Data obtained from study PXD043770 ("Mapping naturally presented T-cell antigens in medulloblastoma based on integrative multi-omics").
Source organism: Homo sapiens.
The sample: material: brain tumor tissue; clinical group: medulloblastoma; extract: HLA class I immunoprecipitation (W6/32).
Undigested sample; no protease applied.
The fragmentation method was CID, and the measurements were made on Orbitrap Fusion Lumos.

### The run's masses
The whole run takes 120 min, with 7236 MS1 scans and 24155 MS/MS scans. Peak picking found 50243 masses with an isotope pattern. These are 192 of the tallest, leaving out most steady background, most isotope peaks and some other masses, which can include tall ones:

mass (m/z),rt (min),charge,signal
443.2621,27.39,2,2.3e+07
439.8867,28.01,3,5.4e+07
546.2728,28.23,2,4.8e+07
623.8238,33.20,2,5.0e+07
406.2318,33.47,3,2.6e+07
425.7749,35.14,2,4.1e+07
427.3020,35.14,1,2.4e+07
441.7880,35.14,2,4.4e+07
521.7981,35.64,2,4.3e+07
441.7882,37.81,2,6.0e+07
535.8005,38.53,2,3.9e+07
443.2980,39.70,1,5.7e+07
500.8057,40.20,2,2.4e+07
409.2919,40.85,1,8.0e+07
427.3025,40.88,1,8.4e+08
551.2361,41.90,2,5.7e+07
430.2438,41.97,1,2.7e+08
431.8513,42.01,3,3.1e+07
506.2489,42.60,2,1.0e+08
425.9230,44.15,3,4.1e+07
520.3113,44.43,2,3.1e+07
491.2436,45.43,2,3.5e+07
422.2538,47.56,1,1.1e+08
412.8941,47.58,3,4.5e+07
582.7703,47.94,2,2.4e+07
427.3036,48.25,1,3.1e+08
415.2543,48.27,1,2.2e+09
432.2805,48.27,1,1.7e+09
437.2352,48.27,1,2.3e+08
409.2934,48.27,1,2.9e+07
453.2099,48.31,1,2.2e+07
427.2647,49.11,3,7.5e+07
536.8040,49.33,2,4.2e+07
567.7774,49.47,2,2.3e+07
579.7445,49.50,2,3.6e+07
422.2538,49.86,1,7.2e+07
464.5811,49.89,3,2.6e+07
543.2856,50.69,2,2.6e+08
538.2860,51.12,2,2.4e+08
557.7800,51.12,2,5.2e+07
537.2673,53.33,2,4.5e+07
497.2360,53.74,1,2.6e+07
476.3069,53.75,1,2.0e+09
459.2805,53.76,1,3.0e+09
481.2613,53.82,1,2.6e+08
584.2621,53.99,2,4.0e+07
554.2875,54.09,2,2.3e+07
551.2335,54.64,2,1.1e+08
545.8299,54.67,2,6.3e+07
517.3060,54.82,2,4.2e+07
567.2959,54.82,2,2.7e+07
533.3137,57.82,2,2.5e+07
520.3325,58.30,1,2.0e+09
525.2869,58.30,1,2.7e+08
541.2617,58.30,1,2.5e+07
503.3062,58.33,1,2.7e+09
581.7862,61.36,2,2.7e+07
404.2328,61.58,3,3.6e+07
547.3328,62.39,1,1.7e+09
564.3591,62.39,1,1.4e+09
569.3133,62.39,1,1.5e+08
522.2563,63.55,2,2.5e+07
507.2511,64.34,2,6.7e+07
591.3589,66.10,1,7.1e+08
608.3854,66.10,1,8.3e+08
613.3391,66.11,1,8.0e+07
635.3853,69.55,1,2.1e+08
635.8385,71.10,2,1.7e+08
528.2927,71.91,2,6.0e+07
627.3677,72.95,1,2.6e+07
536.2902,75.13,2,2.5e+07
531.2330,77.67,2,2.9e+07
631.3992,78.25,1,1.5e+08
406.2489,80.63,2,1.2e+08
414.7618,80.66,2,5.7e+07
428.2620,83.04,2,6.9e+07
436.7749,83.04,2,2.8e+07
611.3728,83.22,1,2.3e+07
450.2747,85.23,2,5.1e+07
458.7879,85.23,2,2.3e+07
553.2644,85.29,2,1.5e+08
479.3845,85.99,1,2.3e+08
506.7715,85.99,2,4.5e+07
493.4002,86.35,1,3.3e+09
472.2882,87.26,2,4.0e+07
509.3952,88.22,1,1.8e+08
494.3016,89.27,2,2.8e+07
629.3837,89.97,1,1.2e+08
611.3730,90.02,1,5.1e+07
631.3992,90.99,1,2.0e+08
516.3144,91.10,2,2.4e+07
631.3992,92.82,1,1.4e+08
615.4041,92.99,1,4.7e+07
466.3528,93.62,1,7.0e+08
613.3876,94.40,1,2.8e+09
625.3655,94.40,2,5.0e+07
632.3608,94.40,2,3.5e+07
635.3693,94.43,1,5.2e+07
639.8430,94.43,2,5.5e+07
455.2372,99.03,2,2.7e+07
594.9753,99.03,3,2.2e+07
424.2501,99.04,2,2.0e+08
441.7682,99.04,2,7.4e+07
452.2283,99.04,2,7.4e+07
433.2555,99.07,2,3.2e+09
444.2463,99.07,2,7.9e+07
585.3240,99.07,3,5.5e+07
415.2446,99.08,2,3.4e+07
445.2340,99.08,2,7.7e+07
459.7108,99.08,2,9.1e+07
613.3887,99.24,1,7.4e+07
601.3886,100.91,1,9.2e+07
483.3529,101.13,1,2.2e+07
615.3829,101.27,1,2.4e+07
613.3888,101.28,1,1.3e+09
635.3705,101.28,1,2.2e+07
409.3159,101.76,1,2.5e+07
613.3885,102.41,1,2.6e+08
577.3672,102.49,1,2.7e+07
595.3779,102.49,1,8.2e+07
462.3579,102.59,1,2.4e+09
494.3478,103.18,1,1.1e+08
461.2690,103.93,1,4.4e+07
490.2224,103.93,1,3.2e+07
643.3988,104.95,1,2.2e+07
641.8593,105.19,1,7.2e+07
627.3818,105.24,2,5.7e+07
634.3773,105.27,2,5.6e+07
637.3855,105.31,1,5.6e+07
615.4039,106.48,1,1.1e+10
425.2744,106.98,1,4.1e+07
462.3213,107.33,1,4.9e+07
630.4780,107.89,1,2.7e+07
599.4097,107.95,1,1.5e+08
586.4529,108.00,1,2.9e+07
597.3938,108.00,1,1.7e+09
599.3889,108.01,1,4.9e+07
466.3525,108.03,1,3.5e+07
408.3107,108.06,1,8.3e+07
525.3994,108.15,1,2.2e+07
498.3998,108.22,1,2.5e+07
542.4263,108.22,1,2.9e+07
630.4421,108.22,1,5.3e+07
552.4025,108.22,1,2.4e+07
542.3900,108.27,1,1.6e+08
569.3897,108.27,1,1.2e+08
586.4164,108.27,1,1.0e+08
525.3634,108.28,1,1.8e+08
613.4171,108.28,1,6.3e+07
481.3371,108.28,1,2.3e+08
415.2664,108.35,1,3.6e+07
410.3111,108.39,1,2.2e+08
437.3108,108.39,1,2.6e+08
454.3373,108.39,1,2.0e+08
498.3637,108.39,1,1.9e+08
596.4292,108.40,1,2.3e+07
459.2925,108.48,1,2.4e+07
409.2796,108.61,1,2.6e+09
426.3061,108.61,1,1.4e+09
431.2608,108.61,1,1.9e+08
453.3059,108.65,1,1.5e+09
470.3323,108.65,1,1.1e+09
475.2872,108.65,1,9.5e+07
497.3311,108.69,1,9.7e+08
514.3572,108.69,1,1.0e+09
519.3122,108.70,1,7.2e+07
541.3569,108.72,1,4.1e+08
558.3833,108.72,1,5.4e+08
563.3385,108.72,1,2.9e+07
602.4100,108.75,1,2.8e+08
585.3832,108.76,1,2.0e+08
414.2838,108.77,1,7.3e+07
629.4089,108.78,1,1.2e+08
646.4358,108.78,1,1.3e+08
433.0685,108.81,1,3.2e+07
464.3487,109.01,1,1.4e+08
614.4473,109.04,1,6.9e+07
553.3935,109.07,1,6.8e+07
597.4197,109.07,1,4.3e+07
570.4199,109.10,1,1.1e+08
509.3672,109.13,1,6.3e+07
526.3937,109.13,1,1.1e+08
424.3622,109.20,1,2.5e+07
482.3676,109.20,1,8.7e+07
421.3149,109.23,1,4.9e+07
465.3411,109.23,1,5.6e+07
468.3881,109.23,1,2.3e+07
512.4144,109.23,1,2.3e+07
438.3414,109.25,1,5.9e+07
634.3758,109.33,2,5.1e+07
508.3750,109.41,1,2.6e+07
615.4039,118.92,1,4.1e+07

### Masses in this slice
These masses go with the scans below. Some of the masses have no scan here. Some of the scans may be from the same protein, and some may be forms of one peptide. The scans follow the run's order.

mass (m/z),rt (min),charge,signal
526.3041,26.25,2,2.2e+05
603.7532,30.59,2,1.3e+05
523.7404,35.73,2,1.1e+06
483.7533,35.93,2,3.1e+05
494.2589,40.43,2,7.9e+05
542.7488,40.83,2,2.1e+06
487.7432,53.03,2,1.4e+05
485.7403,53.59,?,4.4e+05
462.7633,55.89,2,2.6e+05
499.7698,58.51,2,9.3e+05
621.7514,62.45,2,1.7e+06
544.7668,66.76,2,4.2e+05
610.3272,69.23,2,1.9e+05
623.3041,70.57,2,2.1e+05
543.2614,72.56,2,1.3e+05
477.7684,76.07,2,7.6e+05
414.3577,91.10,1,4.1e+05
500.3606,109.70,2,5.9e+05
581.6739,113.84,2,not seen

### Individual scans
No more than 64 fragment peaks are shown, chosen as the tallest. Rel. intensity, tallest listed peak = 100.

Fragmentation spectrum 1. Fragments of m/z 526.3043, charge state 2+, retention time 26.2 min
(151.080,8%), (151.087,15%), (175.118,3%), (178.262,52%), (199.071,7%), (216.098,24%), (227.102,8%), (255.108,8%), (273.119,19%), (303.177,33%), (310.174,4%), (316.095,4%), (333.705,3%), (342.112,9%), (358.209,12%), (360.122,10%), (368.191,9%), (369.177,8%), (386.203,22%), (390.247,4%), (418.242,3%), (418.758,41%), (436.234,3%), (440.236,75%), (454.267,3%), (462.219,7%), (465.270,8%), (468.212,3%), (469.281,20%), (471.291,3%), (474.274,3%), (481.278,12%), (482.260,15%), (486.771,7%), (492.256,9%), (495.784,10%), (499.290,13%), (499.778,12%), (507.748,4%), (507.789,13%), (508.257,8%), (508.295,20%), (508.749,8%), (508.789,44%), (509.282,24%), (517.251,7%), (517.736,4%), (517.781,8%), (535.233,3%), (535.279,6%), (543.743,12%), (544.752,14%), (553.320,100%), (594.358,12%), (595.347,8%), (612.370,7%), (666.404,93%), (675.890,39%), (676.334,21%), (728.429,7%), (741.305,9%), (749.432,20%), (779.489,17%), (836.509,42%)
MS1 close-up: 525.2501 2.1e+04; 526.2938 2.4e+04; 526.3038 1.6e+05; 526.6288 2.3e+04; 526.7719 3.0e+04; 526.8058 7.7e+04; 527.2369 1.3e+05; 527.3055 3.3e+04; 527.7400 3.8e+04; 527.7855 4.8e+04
Best candidate: NTGLILHQR (prob. 0.99)
Ion assignments: 553.320 = y4, 666.404 = y5, 440.236 = y3, 836.509 = y7, 418.758 = y7++, 303.177 = y2, 216.098 = b2, 386.203 = b4, 469.281 = y8++, 749.432 = b7, 273.119 = b3, 779.489 = y6, 482.260 = b5-NH3, 499.290 = b5, 594.358 = b6-H2O, 481.278 = b5-H2O, 358.209 = a4, 368.191 = b4-H2O, 595.347 = b6-NH3, 255.108 = b3-H2O, 369.177 = b4-NH3, 199.071 = b2-NH3, 612.370 = b6, 390.247 = y6++, 333.705 = y5++, 471.291 = a5, 175.118 = y1

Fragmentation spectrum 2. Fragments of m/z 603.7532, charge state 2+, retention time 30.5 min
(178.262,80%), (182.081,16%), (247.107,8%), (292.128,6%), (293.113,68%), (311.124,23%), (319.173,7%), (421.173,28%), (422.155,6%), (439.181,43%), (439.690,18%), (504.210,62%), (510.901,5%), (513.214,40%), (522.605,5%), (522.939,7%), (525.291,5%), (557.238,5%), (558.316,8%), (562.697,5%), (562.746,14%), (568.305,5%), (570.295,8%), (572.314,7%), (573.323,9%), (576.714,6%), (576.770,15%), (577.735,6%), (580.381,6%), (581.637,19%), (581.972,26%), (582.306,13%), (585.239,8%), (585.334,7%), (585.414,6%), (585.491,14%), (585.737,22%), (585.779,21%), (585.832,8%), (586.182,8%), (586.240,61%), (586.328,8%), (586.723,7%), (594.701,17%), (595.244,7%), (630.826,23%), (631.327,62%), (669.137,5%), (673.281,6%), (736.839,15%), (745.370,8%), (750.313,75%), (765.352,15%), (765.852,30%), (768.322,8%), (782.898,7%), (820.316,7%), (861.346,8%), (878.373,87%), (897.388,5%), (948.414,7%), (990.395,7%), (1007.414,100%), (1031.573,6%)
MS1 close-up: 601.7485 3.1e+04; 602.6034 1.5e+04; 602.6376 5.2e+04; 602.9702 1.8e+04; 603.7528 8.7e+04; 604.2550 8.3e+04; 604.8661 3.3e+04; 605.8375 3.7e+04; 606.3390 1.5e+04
Best candidate: EEKM(+15.99)AYQEY (prob. 0.99)
Ion assignments: 1007.414 = b8-H2O, 878.373 = b7-H2O, 750.313 = b6-H2O, 293.113 = y2-H2O, 504.210 = b8-H2O++, 439.181 = y3, 513.214 = b8++, 421.173 = y3-H2O, 311.124 = y2, 439.690 = b7-H2O++, 182.081 = y1, 768.322 = b6, 595.244 = precursor-NH3++, 948.414 = y7, 820.316 = y6, 422.155 = y3-NH3, 292.128 = int. YQ, 673.281 = y5

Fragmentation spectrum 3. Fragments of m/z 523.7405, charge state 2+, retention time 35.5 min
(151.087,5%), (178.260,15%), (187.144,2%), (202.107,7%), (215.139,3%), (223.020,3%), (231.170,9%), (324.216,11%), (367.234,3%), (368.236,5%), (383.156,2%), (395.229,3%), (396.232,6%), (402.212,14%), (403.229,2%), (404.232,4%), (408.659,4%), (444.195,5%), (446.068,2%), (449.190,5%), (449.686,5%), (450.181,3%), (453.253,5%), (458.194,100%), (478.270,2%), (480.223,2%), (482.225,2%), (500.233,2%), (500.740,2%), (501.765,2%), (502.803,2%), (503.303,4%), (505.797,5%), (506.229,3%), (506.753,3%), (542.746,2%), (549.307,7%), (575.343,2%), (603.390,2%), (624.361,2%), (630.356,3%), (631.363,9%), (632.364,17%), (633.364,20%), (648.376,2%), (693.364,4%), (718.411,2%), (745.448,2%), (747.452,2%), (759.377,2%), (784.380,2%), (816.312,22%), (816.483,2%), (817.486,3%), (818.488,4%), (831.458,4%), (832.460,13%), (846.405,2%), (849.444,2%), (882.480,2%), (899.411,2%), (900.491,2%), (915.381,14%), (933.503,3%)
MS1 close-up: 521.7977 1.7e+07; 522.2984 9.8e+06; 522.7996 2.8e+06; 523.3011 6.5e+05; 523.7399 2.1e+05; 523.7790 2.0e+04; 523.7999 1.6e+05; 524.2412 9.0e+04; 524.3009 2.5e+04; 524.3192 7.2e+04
Best candidate: unassigned

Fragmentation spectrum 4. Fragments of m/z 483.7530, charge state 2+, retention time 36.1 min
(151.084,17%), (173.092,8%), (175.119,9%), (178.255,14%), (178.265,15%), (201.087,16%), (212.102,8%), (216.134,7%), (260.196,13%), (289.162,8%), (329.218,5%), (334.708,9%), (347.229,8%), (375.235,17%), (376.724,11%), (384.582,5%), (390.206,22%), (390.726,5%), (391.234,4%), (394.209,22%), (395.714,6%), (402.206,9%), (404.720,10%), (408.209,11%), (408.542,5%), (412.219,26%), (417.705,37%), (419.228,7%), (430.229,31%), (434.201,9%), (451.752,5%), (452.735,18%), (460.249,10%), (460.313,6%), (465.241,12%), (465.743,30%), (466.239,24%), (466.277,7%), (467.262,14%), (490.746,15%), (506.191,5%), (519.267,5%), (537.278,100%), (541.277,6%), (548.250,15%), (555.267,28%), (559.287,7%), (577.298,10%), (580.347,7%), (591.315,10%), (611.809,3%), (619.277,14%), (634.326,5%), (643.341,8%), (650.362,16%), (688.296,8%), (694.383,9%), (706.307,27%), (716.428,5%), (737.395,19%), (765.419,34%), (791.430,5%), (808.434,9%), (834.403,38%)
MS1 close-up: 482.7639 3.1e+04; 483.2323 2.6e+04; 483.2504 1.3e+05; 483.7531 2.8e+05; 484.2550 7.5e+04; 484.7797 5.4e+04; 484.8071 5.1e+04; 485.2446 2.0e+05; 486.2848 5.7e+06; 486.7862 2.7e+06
Best candidate: GTASLFTNR (prob. 0.99)
Ion assignments: 537.278 = y4, 430.229 = b5, 412.219 = b5-H2O, 390.206 = y3, 737.395 = y6, 650.362 = y5, 577.298 = b6, 404.720 = y7++, 175.119 = y1, 808.434 = y7, 212.102 = b3-H2O, 289.162 = y2, 559.287 = b6-H2O, 419.228 = int. ASLF, 395.714 = y7-H2O++, 519.267 = y4-H2O
Probable second peptide in the scan: AEASM(+15.99)ISKL, 2+, precursor 483.25. Ions: 201.087 = b2, 260.196 = y2, 347.229 = y3, 460.313 = y4, 506.191 = b5, 619.277 = b6, 694.383 = y6, 706.307 = b7, 765.419 = y7, 834.403 = b8

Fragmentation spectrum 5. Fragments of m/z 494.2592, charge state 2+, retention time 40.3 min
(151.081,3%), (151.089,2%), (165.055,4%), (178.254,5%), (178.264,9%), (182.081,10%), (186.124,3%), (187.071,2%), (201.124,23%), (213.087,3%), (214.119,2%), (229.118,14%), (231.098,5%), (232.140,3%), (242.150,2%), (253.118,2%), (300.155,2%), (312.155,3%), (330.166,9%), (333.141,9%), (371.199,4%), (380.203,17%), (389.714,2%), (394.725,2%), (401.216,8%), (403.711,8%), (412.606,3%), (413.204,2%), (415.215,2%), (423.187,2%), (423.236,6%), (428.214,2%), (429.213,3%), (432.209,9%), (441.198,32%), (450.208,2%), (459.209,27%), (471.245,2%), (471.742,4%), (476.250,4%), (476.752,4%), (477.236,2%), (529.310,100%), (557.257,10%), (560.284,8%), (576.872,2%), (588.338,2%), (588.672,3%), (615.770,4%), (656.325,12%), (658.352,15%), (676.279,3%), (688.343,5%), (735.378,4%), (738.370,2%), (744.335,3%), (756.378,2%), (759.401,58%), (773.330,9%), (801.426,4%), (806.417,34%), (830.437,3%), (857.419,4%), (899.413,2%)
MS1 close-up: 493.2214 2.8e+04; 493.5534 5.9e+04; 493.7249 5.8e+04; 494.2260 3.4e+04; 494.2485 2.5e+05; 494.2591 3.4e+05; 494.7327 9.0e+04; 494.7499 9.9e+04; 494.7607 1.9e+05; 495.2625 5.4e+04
Best candidate: DITEPSIGR (prob. 0.99)
Ion assignments: 529.310 = y5, 759.401 = y7, 441.198 = b4-H2O, 459.209 = b4, 201.124 = a2, 380.203 = y7++, 658.352 = y6, 229.118 = b2, 330.166 = b3, 231.098 = int. TE, 371.199 = y7-H2O++, 232.140 = y2, 213.087 = int. TE-H2O, 312.155 = b3-H2O, 756.378 = b7, 738.370 = b7-H2O

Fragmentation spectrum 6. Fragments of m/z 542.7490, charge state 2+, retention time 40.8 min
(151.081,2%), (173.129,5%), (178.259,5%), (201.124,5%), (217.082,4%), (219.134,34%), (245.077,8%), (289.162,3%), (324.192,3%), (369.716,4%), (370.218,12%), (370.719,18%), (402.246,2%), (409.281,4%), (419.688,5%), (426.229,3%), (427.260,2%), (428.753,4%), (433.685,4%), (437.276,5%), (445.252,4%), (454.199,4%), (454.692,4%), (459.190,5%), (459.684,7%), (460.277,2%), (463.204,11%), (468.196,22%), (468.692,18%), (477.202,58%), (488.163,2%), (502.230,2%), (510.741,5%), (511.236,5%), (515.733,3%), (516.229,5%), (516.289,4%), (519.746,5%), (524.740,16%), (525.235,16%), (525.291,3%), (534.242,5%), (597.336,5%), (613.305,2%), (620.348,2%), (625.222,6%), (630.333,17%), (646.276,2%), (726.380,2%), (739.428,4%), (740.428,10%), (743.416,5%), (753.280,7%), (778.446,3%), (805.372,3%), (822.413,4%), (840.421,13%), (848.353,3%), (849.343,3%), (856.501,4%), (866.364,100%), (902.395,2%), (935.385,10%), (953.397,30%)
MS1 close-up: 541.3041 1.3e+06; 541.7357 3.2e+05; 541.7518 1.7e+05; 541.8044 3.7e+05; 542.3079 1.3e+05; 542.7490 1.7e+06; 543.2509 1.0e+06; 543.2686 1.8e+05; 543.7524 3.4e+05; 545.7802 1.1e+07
Best candidate: DENEHQLSL (prob. 0.99)
Ion assignments: 866.364 = b7, 477.202 = b8++, 219.134 = y2, 953.397 = b8, 468.196 = b8-H2O++, 468.692 = b8-NH3++, 840.421 = y7, 935.385 = b8-H2O, 245.077 = b2, 753.280 = b6, 625.222 = b5, 597.336 = y5, 201.124 = y2-H2O, 433.685 = b7++, 217.082 = a2, 822.413 = y7-H2O, 848.353 = b7-H2O, 849.343 = b7-NH3, 460.277 = y4, 488.163 = b4, 726.380 = y6

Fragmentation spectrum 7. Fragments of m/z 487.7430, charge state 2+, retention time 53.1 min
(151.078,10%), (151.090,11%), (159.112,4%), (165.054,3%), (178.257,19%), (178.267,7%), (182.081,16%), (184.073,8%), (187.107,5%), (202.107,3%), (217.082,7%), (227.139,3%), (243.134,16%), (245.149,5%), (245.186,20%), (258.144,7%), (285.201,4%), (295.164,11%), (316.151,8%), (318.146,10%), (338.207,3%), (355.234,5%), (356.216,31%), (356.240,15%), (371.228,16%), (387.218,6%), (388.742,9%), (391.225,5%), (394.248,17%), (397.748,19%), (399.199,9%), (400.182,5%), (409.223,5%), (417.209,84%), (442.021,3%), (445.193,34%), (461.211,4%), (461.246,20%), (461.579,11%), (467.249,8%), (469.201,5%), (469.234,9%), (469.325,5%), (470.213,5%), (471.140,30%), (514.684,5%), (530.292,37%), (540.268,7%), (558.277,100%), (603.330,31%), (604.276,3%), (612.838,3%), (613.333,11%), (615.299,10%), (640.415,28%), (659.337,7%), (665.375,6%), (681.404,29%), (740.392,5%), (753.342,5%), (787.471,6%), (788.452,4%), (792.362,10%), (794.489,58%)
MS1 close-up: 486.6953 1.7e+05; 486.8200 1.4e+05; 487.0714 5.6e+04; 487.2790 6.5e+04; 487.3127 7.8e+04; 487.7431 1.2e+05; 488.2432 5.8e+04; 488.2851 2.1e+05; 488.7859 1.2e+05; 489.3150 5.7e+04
Best candidate: SEVELGGNGL (prob. 0.99)
Ion assignments: 558.277 = b5, 417.209 = y5, 530.292 = y6, 445.193 = b4, 615.299 = b6, 316.151 = b3, 540.268 = b5-H2O, 217.082 = b2, 659.337 = y7, 400.182 = y5-NH3, 740.392 = y8-H2O

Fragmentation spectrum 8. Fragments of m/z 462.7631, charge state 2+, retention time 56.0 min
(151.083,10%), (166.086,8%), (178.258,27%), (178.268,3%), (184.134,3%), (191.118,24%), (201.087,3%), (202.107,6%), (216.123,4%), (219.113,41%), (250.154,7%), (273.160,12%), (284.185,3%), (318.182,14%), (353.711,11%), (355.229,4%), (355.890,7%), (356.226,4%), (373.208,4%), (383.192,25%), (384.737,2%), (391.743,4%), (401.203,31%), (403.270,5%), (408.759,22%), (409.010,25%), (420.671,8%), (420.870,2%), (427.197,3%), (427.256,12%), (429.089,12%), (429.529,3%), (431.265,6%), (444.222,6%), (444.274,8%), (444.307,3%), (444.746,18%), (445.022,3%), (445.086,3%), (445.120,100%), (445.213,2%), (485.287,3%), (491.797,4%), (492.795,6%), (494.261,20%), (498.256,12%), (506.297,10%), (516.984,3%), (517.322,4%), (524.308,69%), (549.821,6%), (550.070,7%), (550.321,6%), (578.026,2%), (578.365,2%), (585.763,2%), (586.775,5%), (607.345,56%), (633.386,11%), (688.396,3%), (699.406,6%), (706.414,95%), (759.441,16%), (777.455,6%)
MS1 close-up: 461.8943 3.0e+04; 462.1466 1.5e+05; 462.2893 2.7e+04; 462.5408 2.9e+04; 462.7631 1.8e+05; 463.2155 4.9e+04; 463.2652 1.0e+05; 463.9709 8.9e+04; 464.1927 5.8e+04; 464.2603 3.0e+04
Best candidate: FAVIKEAF (prob. 0.99)
Ion assignments: 706.414 = y6, 607.345 = y5, 219.113 = b2, 191.118 = a2, 494.261 = y4, 759.441 = b7, 318.182 = b3, 353.711 = y6++, 166.086 = y1, 431.265 = b4, 777.455 = y7, 403.270 = a4, 688.396 = b6

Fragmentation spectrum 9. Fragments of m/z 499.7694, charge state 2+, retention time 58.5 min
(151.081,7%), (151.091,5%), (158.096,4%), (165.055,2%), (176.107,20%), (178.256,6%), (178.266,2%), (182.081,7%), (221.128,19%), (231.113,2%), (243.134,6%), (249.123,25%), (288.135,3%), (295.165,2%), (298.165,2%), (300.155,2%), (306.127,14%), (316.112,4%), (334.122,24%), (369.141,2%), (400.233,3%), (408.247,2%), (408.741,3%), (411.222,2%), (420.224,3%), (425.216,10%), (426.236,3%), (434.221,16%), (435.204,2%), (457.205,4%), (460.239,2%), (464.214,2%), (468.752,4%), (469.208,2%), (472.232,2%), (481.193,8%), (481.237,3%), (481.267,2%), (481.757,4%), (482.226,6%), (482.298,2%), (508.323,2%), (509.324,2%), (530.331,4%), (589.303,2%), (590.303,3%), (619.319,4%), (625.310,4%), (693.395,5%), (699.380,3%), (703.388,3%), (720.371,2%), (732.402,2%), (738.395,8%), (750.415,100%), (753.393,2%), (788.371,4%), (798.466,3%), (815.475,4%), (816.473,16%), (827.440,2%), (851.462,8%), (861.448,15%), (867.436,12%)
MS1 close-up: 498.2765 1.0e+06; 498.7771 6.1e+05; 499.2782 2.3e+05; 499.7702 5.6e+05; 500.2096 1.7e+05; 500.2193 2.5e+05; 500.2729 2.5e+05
Best candidate: FTGYRIEL (prob. 0.99)
Ion assignments: 750.415 = y6, 249.123 = b2, 221.128 = a2, 434.221 = b7++, 867.436 = b7, 425.216 = b7-H2O++, 851.462 = y7, 738.395 = b6, 243.134 = y2-H2O, 693.395 = y5, 530.331 = y4, 625.310 = b5, 426.236 = y7++, 288.135 = b3-H2O, 231.113 = b2-H2O, 732.402 = y6-H2O, 469.208 = b4

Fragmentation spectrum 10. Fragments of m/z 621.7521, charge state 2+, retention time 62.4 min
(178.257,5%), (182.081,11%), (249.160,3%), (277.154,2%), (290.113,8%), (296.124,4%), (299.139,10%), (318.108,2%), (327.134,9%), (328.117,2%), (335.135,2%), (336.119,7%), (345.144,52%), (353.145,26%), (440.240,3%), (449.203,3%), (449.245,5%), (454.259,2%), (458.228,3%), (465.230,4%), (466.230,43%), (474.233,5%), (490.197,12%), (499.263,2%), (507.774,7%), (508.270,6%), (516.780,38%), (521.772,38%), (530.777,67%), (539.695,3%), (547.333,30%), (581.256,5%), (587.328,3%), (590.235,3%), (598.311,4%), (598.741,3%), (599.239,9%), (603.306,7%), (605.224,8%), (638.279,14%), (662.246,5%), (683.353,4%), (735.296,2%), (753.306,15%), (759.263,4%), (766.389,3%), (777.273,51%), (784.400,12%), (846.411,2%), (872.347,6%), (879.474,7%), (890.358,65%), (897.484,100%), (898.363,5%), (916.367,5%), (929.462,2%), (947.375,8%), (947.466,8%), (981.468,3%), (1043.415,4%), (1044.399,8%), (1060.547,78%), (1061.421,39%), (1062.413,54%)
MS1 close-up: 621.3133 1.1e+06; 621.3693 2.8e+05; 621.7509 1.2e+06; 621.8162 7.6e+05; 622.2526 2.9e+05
Best candidate: YYYDGDIGNY (prob. 0.99)
Ion assignments: 890.358 = b7, 1062.413 = y9-NH3, 777.273 = b6, 466.230 = y4, 1061.421 = b9, 353.145 = y3, 753.306 = y7, 638.279 = y6, 490.197 = b3, 182.081 = y1, 299.139 = a2, 327.134 = b2, 605.224 = b4, 1044.399 = b9-NH3, 947.375 = b8, 336.119 = y3-NH3, 872.347 = b7-H2O, 898.363 = y8-H2O, 662.246 = b5, 581.256 = y5, 916.367 = y8, 296.124 = y2, 759.263 = b6-H2O, 1043.415 = b9-H2O, 449.203 = y4-NH3, 335.135 = y3-H2O, 735.296 = y7-H2O

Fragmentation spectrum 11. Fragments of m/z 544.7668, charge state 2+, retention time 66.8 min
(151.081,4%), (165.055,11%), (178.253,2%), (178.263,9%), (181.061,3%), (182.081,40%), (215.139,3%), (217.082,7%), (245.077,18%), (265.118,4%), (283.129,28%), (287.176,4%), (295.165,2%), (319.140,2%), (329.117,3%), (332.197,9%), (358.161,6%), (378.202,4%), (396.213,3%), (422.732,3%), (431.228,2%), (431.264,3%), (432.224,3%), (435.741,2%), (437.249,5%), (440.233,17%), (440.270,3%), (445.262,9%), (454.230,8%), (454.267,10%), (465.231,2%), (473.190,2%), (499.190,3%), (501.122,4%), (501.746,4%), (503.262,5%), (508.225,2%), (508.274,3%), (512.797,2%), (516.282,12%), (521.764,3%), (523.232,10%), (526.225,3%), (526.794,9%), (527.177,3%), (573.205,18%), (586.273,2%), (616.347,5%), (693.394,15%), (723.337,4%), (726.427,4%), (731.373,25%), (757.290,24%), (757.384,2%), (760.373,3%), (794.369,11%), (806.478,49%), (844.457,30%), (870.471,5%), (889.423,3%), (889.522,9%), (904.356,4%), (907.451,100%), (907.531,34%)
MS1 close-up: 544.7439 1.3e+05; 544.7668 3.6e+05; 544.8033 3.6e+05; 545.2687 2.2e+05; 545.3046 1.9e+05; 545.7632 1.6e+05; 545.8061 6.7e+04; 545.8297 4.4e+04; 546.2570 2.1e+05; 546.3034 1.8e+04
Best candidate: DEIDLHALY (prob. 0.99)
Ion assignments: 907.451 = b8, 182.081 = y1, 844.457 = y7, 731.373 = y6, 245.077 = b2, 794.369 = b7, 454.230 = b8++, 217.082 = a2, 358.161 = b3, 503.262 = y4, 616.347 = y5, 723.337 = b6, 422.732 = y7++, 473.190 = b4, 586.273 = b5, 295.165 = y2
Probable second peptide in the scan: VTLHELLTY, 2+, precursor 544.80. Ions: 283.129 = y2, 396.213 = y3, 693.394 = b6, 806.478 = b7, 907.531 = b8

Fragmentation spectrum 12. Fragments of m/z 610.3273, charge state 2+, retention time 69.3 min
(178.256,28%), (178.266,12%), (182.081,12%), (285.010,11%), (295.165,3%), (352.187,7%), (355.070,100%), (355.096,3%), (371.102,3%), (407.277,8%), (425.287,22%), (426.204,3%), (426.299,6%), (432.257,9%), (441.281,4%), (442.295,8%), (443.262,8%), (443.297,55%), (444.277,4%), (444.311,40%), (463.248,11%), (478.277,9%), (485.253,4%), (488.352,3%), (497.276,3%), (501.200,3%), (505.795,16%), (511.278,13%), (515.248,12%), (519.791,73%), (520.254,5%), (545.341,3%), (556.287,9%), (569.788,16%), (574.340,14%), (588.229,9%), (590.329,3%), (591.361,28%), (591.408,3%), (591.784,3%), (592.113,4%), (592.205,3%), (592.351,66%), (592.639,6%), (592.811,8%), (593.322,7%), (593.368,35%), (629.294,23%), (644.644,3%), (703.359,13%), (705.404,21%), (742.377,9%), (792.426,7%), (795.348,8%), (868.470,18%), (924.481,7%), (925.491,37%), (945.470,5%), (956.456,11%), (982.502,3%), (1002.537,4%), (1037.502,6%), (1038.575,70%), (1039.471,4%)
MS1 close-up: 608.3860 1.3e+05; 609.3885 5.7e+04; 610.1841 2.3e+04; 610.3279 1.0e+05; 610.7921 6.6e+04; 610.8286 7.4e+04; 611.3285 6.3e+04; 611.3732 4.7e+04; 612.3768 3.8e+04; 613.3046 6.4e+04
Best candidate: HNLLLNYGLY (prob. 0.99)
Ion assignments: 519.791 = b9++, 1038.575 = b9, 925.491 = b8, 591.361 = b5, 629.294 = y5, 705.404 = b6, 868.470 = b7, 574.340 = b5-NH3, 511.278 = b9-NH3++, 182.081 = y1, 515.248 = y4, 463.248 = b8++, 742.377 = y6, 478.277 = b4, 352.187 = y3, 295.165 = y2

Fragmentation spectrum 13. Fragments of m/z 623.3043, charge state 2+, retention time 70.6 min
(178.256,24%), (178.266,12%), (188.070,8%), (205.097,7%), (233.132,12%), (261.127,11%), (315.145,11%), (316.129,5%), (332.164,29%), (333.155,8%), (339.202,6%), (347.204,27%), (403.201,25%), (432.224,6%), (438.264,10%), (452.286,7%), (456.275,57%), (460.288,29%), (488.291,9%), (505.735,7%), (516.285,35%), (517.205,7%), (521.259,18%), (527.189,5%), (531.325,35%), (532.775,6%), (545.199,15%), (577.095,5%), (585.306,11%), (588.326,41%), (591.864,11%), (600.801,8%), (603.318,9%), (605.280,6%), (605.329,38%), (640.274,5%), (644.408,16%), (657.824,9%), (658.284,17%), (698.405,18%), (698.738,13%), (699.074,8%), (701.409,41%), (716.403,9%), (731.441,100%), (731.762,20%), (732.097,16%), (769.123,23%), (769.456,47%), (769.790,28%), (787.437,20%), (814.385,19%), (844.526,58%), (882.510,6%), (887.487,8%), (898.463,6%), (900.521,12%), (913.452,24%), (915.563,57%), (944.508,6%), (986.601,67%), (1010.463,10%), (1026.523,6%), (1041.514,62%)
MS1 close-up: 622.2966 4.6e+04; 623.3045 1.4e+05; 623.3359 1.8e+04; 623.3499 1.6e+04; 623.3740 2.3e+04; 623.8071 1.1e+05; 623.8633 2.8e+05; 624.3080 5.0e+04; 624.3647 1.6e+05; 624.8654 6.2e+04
Best candidate: GEDGWIRVQW (prob. 0.99)
Ion assignments: 1041.514 = b9, 456.275 = int. WIR, 588.326 = y4, 701.409 = y5, 913.452 = b8, 814.385 = b7, 521.259 = b9++, 658.284 = b6, 545.199 = b5, 315.145 = y2-H2O, 333.155 = y2, 887.487 = y6, 205.097 = y1, 517.205 = a5, 944.508 = y7, 432.224 = y3, 527.189 = b5-H2O, 316.129 = y2-NH3, 640.274 = b6-H2O

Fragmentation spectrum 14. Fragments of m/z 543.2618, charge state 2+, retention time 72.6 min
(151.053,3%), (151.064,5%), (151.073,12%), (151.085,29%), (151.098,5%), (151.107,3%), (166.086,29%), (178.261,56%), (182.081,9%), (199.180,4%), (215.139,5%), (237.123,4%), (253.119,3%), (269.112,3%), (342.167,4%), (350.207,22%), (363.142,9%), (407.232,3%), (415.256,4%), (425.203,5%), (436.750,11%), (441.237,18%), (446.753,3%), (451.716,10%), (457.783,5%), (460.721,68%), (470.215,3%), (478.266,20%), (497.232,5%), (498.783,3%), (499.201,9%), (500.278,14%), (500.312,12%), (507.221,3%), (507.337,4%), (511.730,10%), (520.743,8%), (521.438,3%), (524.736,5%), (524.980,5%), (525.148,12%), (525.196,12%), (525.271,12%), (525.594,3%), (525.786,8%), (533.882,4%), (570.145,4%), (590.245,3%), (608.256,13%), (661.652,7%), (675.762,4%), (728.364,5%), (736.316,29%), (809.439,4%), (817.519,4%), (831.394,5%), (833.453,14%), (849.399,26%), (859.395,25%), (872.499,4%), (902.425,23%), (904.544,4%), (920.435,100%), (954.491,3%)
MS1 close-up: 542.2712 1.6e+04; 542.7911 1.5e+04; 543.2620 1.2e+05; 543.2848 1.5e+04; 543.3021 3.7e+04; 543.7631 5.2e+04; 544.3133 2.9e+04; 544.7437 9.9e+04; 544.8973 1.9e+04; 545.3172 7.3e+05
Best candidate: EEVSYQLAF (prob. 0.99)
Ion assignments: 920.435 = b8, 166.086 = y1, 736.316 = b6, 849.399 = b7, 902.425 = b8-H2O, 350.207 = y3, 478.266 = y4, 608.256 = b5, 728.364 = y6, 831.394 = b7-H2O, 237.123 = y2, 590.245 = b5-H2O

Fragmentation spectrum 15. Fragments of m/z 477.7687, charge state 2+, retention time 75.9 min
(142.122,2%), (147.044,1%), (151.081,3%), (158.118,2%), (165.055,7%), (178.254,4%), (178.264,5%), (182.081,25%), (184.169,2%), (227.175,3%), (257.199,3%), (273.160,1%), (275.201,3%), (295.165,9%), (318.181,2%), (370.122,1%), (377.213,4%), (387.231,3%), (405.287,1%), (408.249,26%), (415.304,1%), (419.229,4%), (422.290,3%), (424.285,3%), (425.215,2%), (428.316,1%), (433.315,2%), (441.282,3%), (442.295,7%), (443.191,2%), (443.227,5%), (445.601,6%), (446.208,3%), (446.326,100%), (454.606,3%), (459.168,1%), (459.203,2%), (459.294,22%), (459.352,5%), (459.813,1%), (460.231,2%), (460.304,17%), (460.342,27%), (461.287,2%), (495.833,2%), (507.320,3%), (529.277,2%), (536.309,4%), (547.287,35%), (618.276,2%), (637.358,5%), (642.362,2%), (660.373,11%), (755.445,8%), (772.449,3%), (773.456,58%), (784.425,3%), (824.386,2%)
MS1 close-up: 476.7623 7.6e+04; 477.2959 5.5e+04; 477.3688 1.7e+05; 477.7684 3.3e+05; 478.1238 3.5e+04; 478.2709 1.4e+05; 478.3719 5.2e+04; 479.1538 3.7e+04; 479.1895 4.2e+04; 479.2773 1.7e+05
Best candidate: AVFTGALIY (prob. 0.99)
Ion assignments: 773.456 = b8, 547.287 = b6, 408.249 = y3, 182.081 = y1, 660.373 = b7, 295.165 = y2, 755.445 = b8-H2O, 637.358 = y6, 536.309 = y5, 419.229 = b4, 784.425 = y7, 227.175 = int. LI, 529.277 = b6-H2O, 642.362 = b7-H2O, 318.181 = b3

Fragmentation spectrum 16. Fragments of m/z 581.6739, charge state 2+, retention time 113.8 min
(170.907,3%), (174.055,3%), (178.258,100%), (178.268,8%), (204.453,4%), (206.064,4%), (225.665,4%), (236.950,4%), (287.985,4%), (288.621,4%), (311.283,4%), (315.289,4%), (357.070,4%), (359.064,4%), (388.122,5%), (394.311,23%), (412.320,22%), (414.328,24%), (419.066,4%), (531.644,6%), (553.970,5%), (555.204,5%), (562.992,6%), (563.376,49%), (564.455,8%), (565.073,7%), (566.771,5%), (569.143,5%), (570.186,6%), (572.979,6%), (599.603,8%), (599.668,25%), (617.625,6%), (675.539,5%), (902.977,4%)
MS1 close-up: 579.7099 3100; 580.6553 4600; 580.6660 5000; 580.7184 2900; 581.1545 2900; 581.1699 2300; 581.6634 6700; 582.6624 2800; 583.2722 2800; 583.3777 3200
Best candidate: not identified

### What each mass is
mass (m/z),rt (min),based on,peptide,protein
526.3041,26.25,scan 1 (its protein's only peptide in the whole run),NTGLILHQR,ZKSCAN8 (rests on one peptide)
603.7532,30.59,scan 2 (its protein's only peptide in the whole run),EEKM(+15.99)AYQEY,MAP4 (rests on one peptide)
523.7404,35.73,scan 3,no label,-
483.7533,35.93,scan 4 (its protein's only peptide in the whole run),GTASLFTNR,SLC16A14 (rests on one peptide)
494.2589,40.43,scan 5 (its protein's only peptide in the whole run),DITEPSIGR,NID1 (rests on one peptide)
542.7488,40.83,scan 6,DENEHQLSL,NPM1
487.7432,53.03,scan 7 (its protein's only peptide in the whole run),SEVELGGNGL,MTCL2 (rests on one peptide)
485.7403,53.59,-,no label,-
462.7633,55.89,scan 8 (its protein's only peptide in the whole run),FAVIKEAF,HMGCR (rests on one peptide)
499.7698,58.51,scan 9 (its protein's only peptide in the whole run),FTGYRIEL,INSR (rests on one peptide)
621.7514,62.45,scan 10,YYYDGDIGNY,HDAC2
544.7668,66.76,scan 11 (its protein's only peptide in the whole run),DEIDLHALY,PRUNE1 (rests on one peptide)
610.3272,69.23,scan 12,HNLLLNYGLY,HDAC2 (or a close relative)
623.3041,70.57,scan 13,GEDGWIRVQW,HERC2P3 (or a close relative)
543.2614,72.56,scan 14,EEVSYQLAF,EXOC1
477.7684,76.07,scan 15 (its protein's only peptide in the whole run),AVFTGALIY,EMP3 (rests on one peptide)
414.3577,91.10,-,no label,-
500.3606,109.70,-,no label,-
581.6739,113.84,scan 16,no label,-

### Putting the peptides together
- Scans 10 and 12: 2 peptides of Histone deacetylase 2 (HDAC2, Q92769). These scans cover residues 14-23 and 40-49 of its 488 residues. 1 of the peptides could also come from a close relative.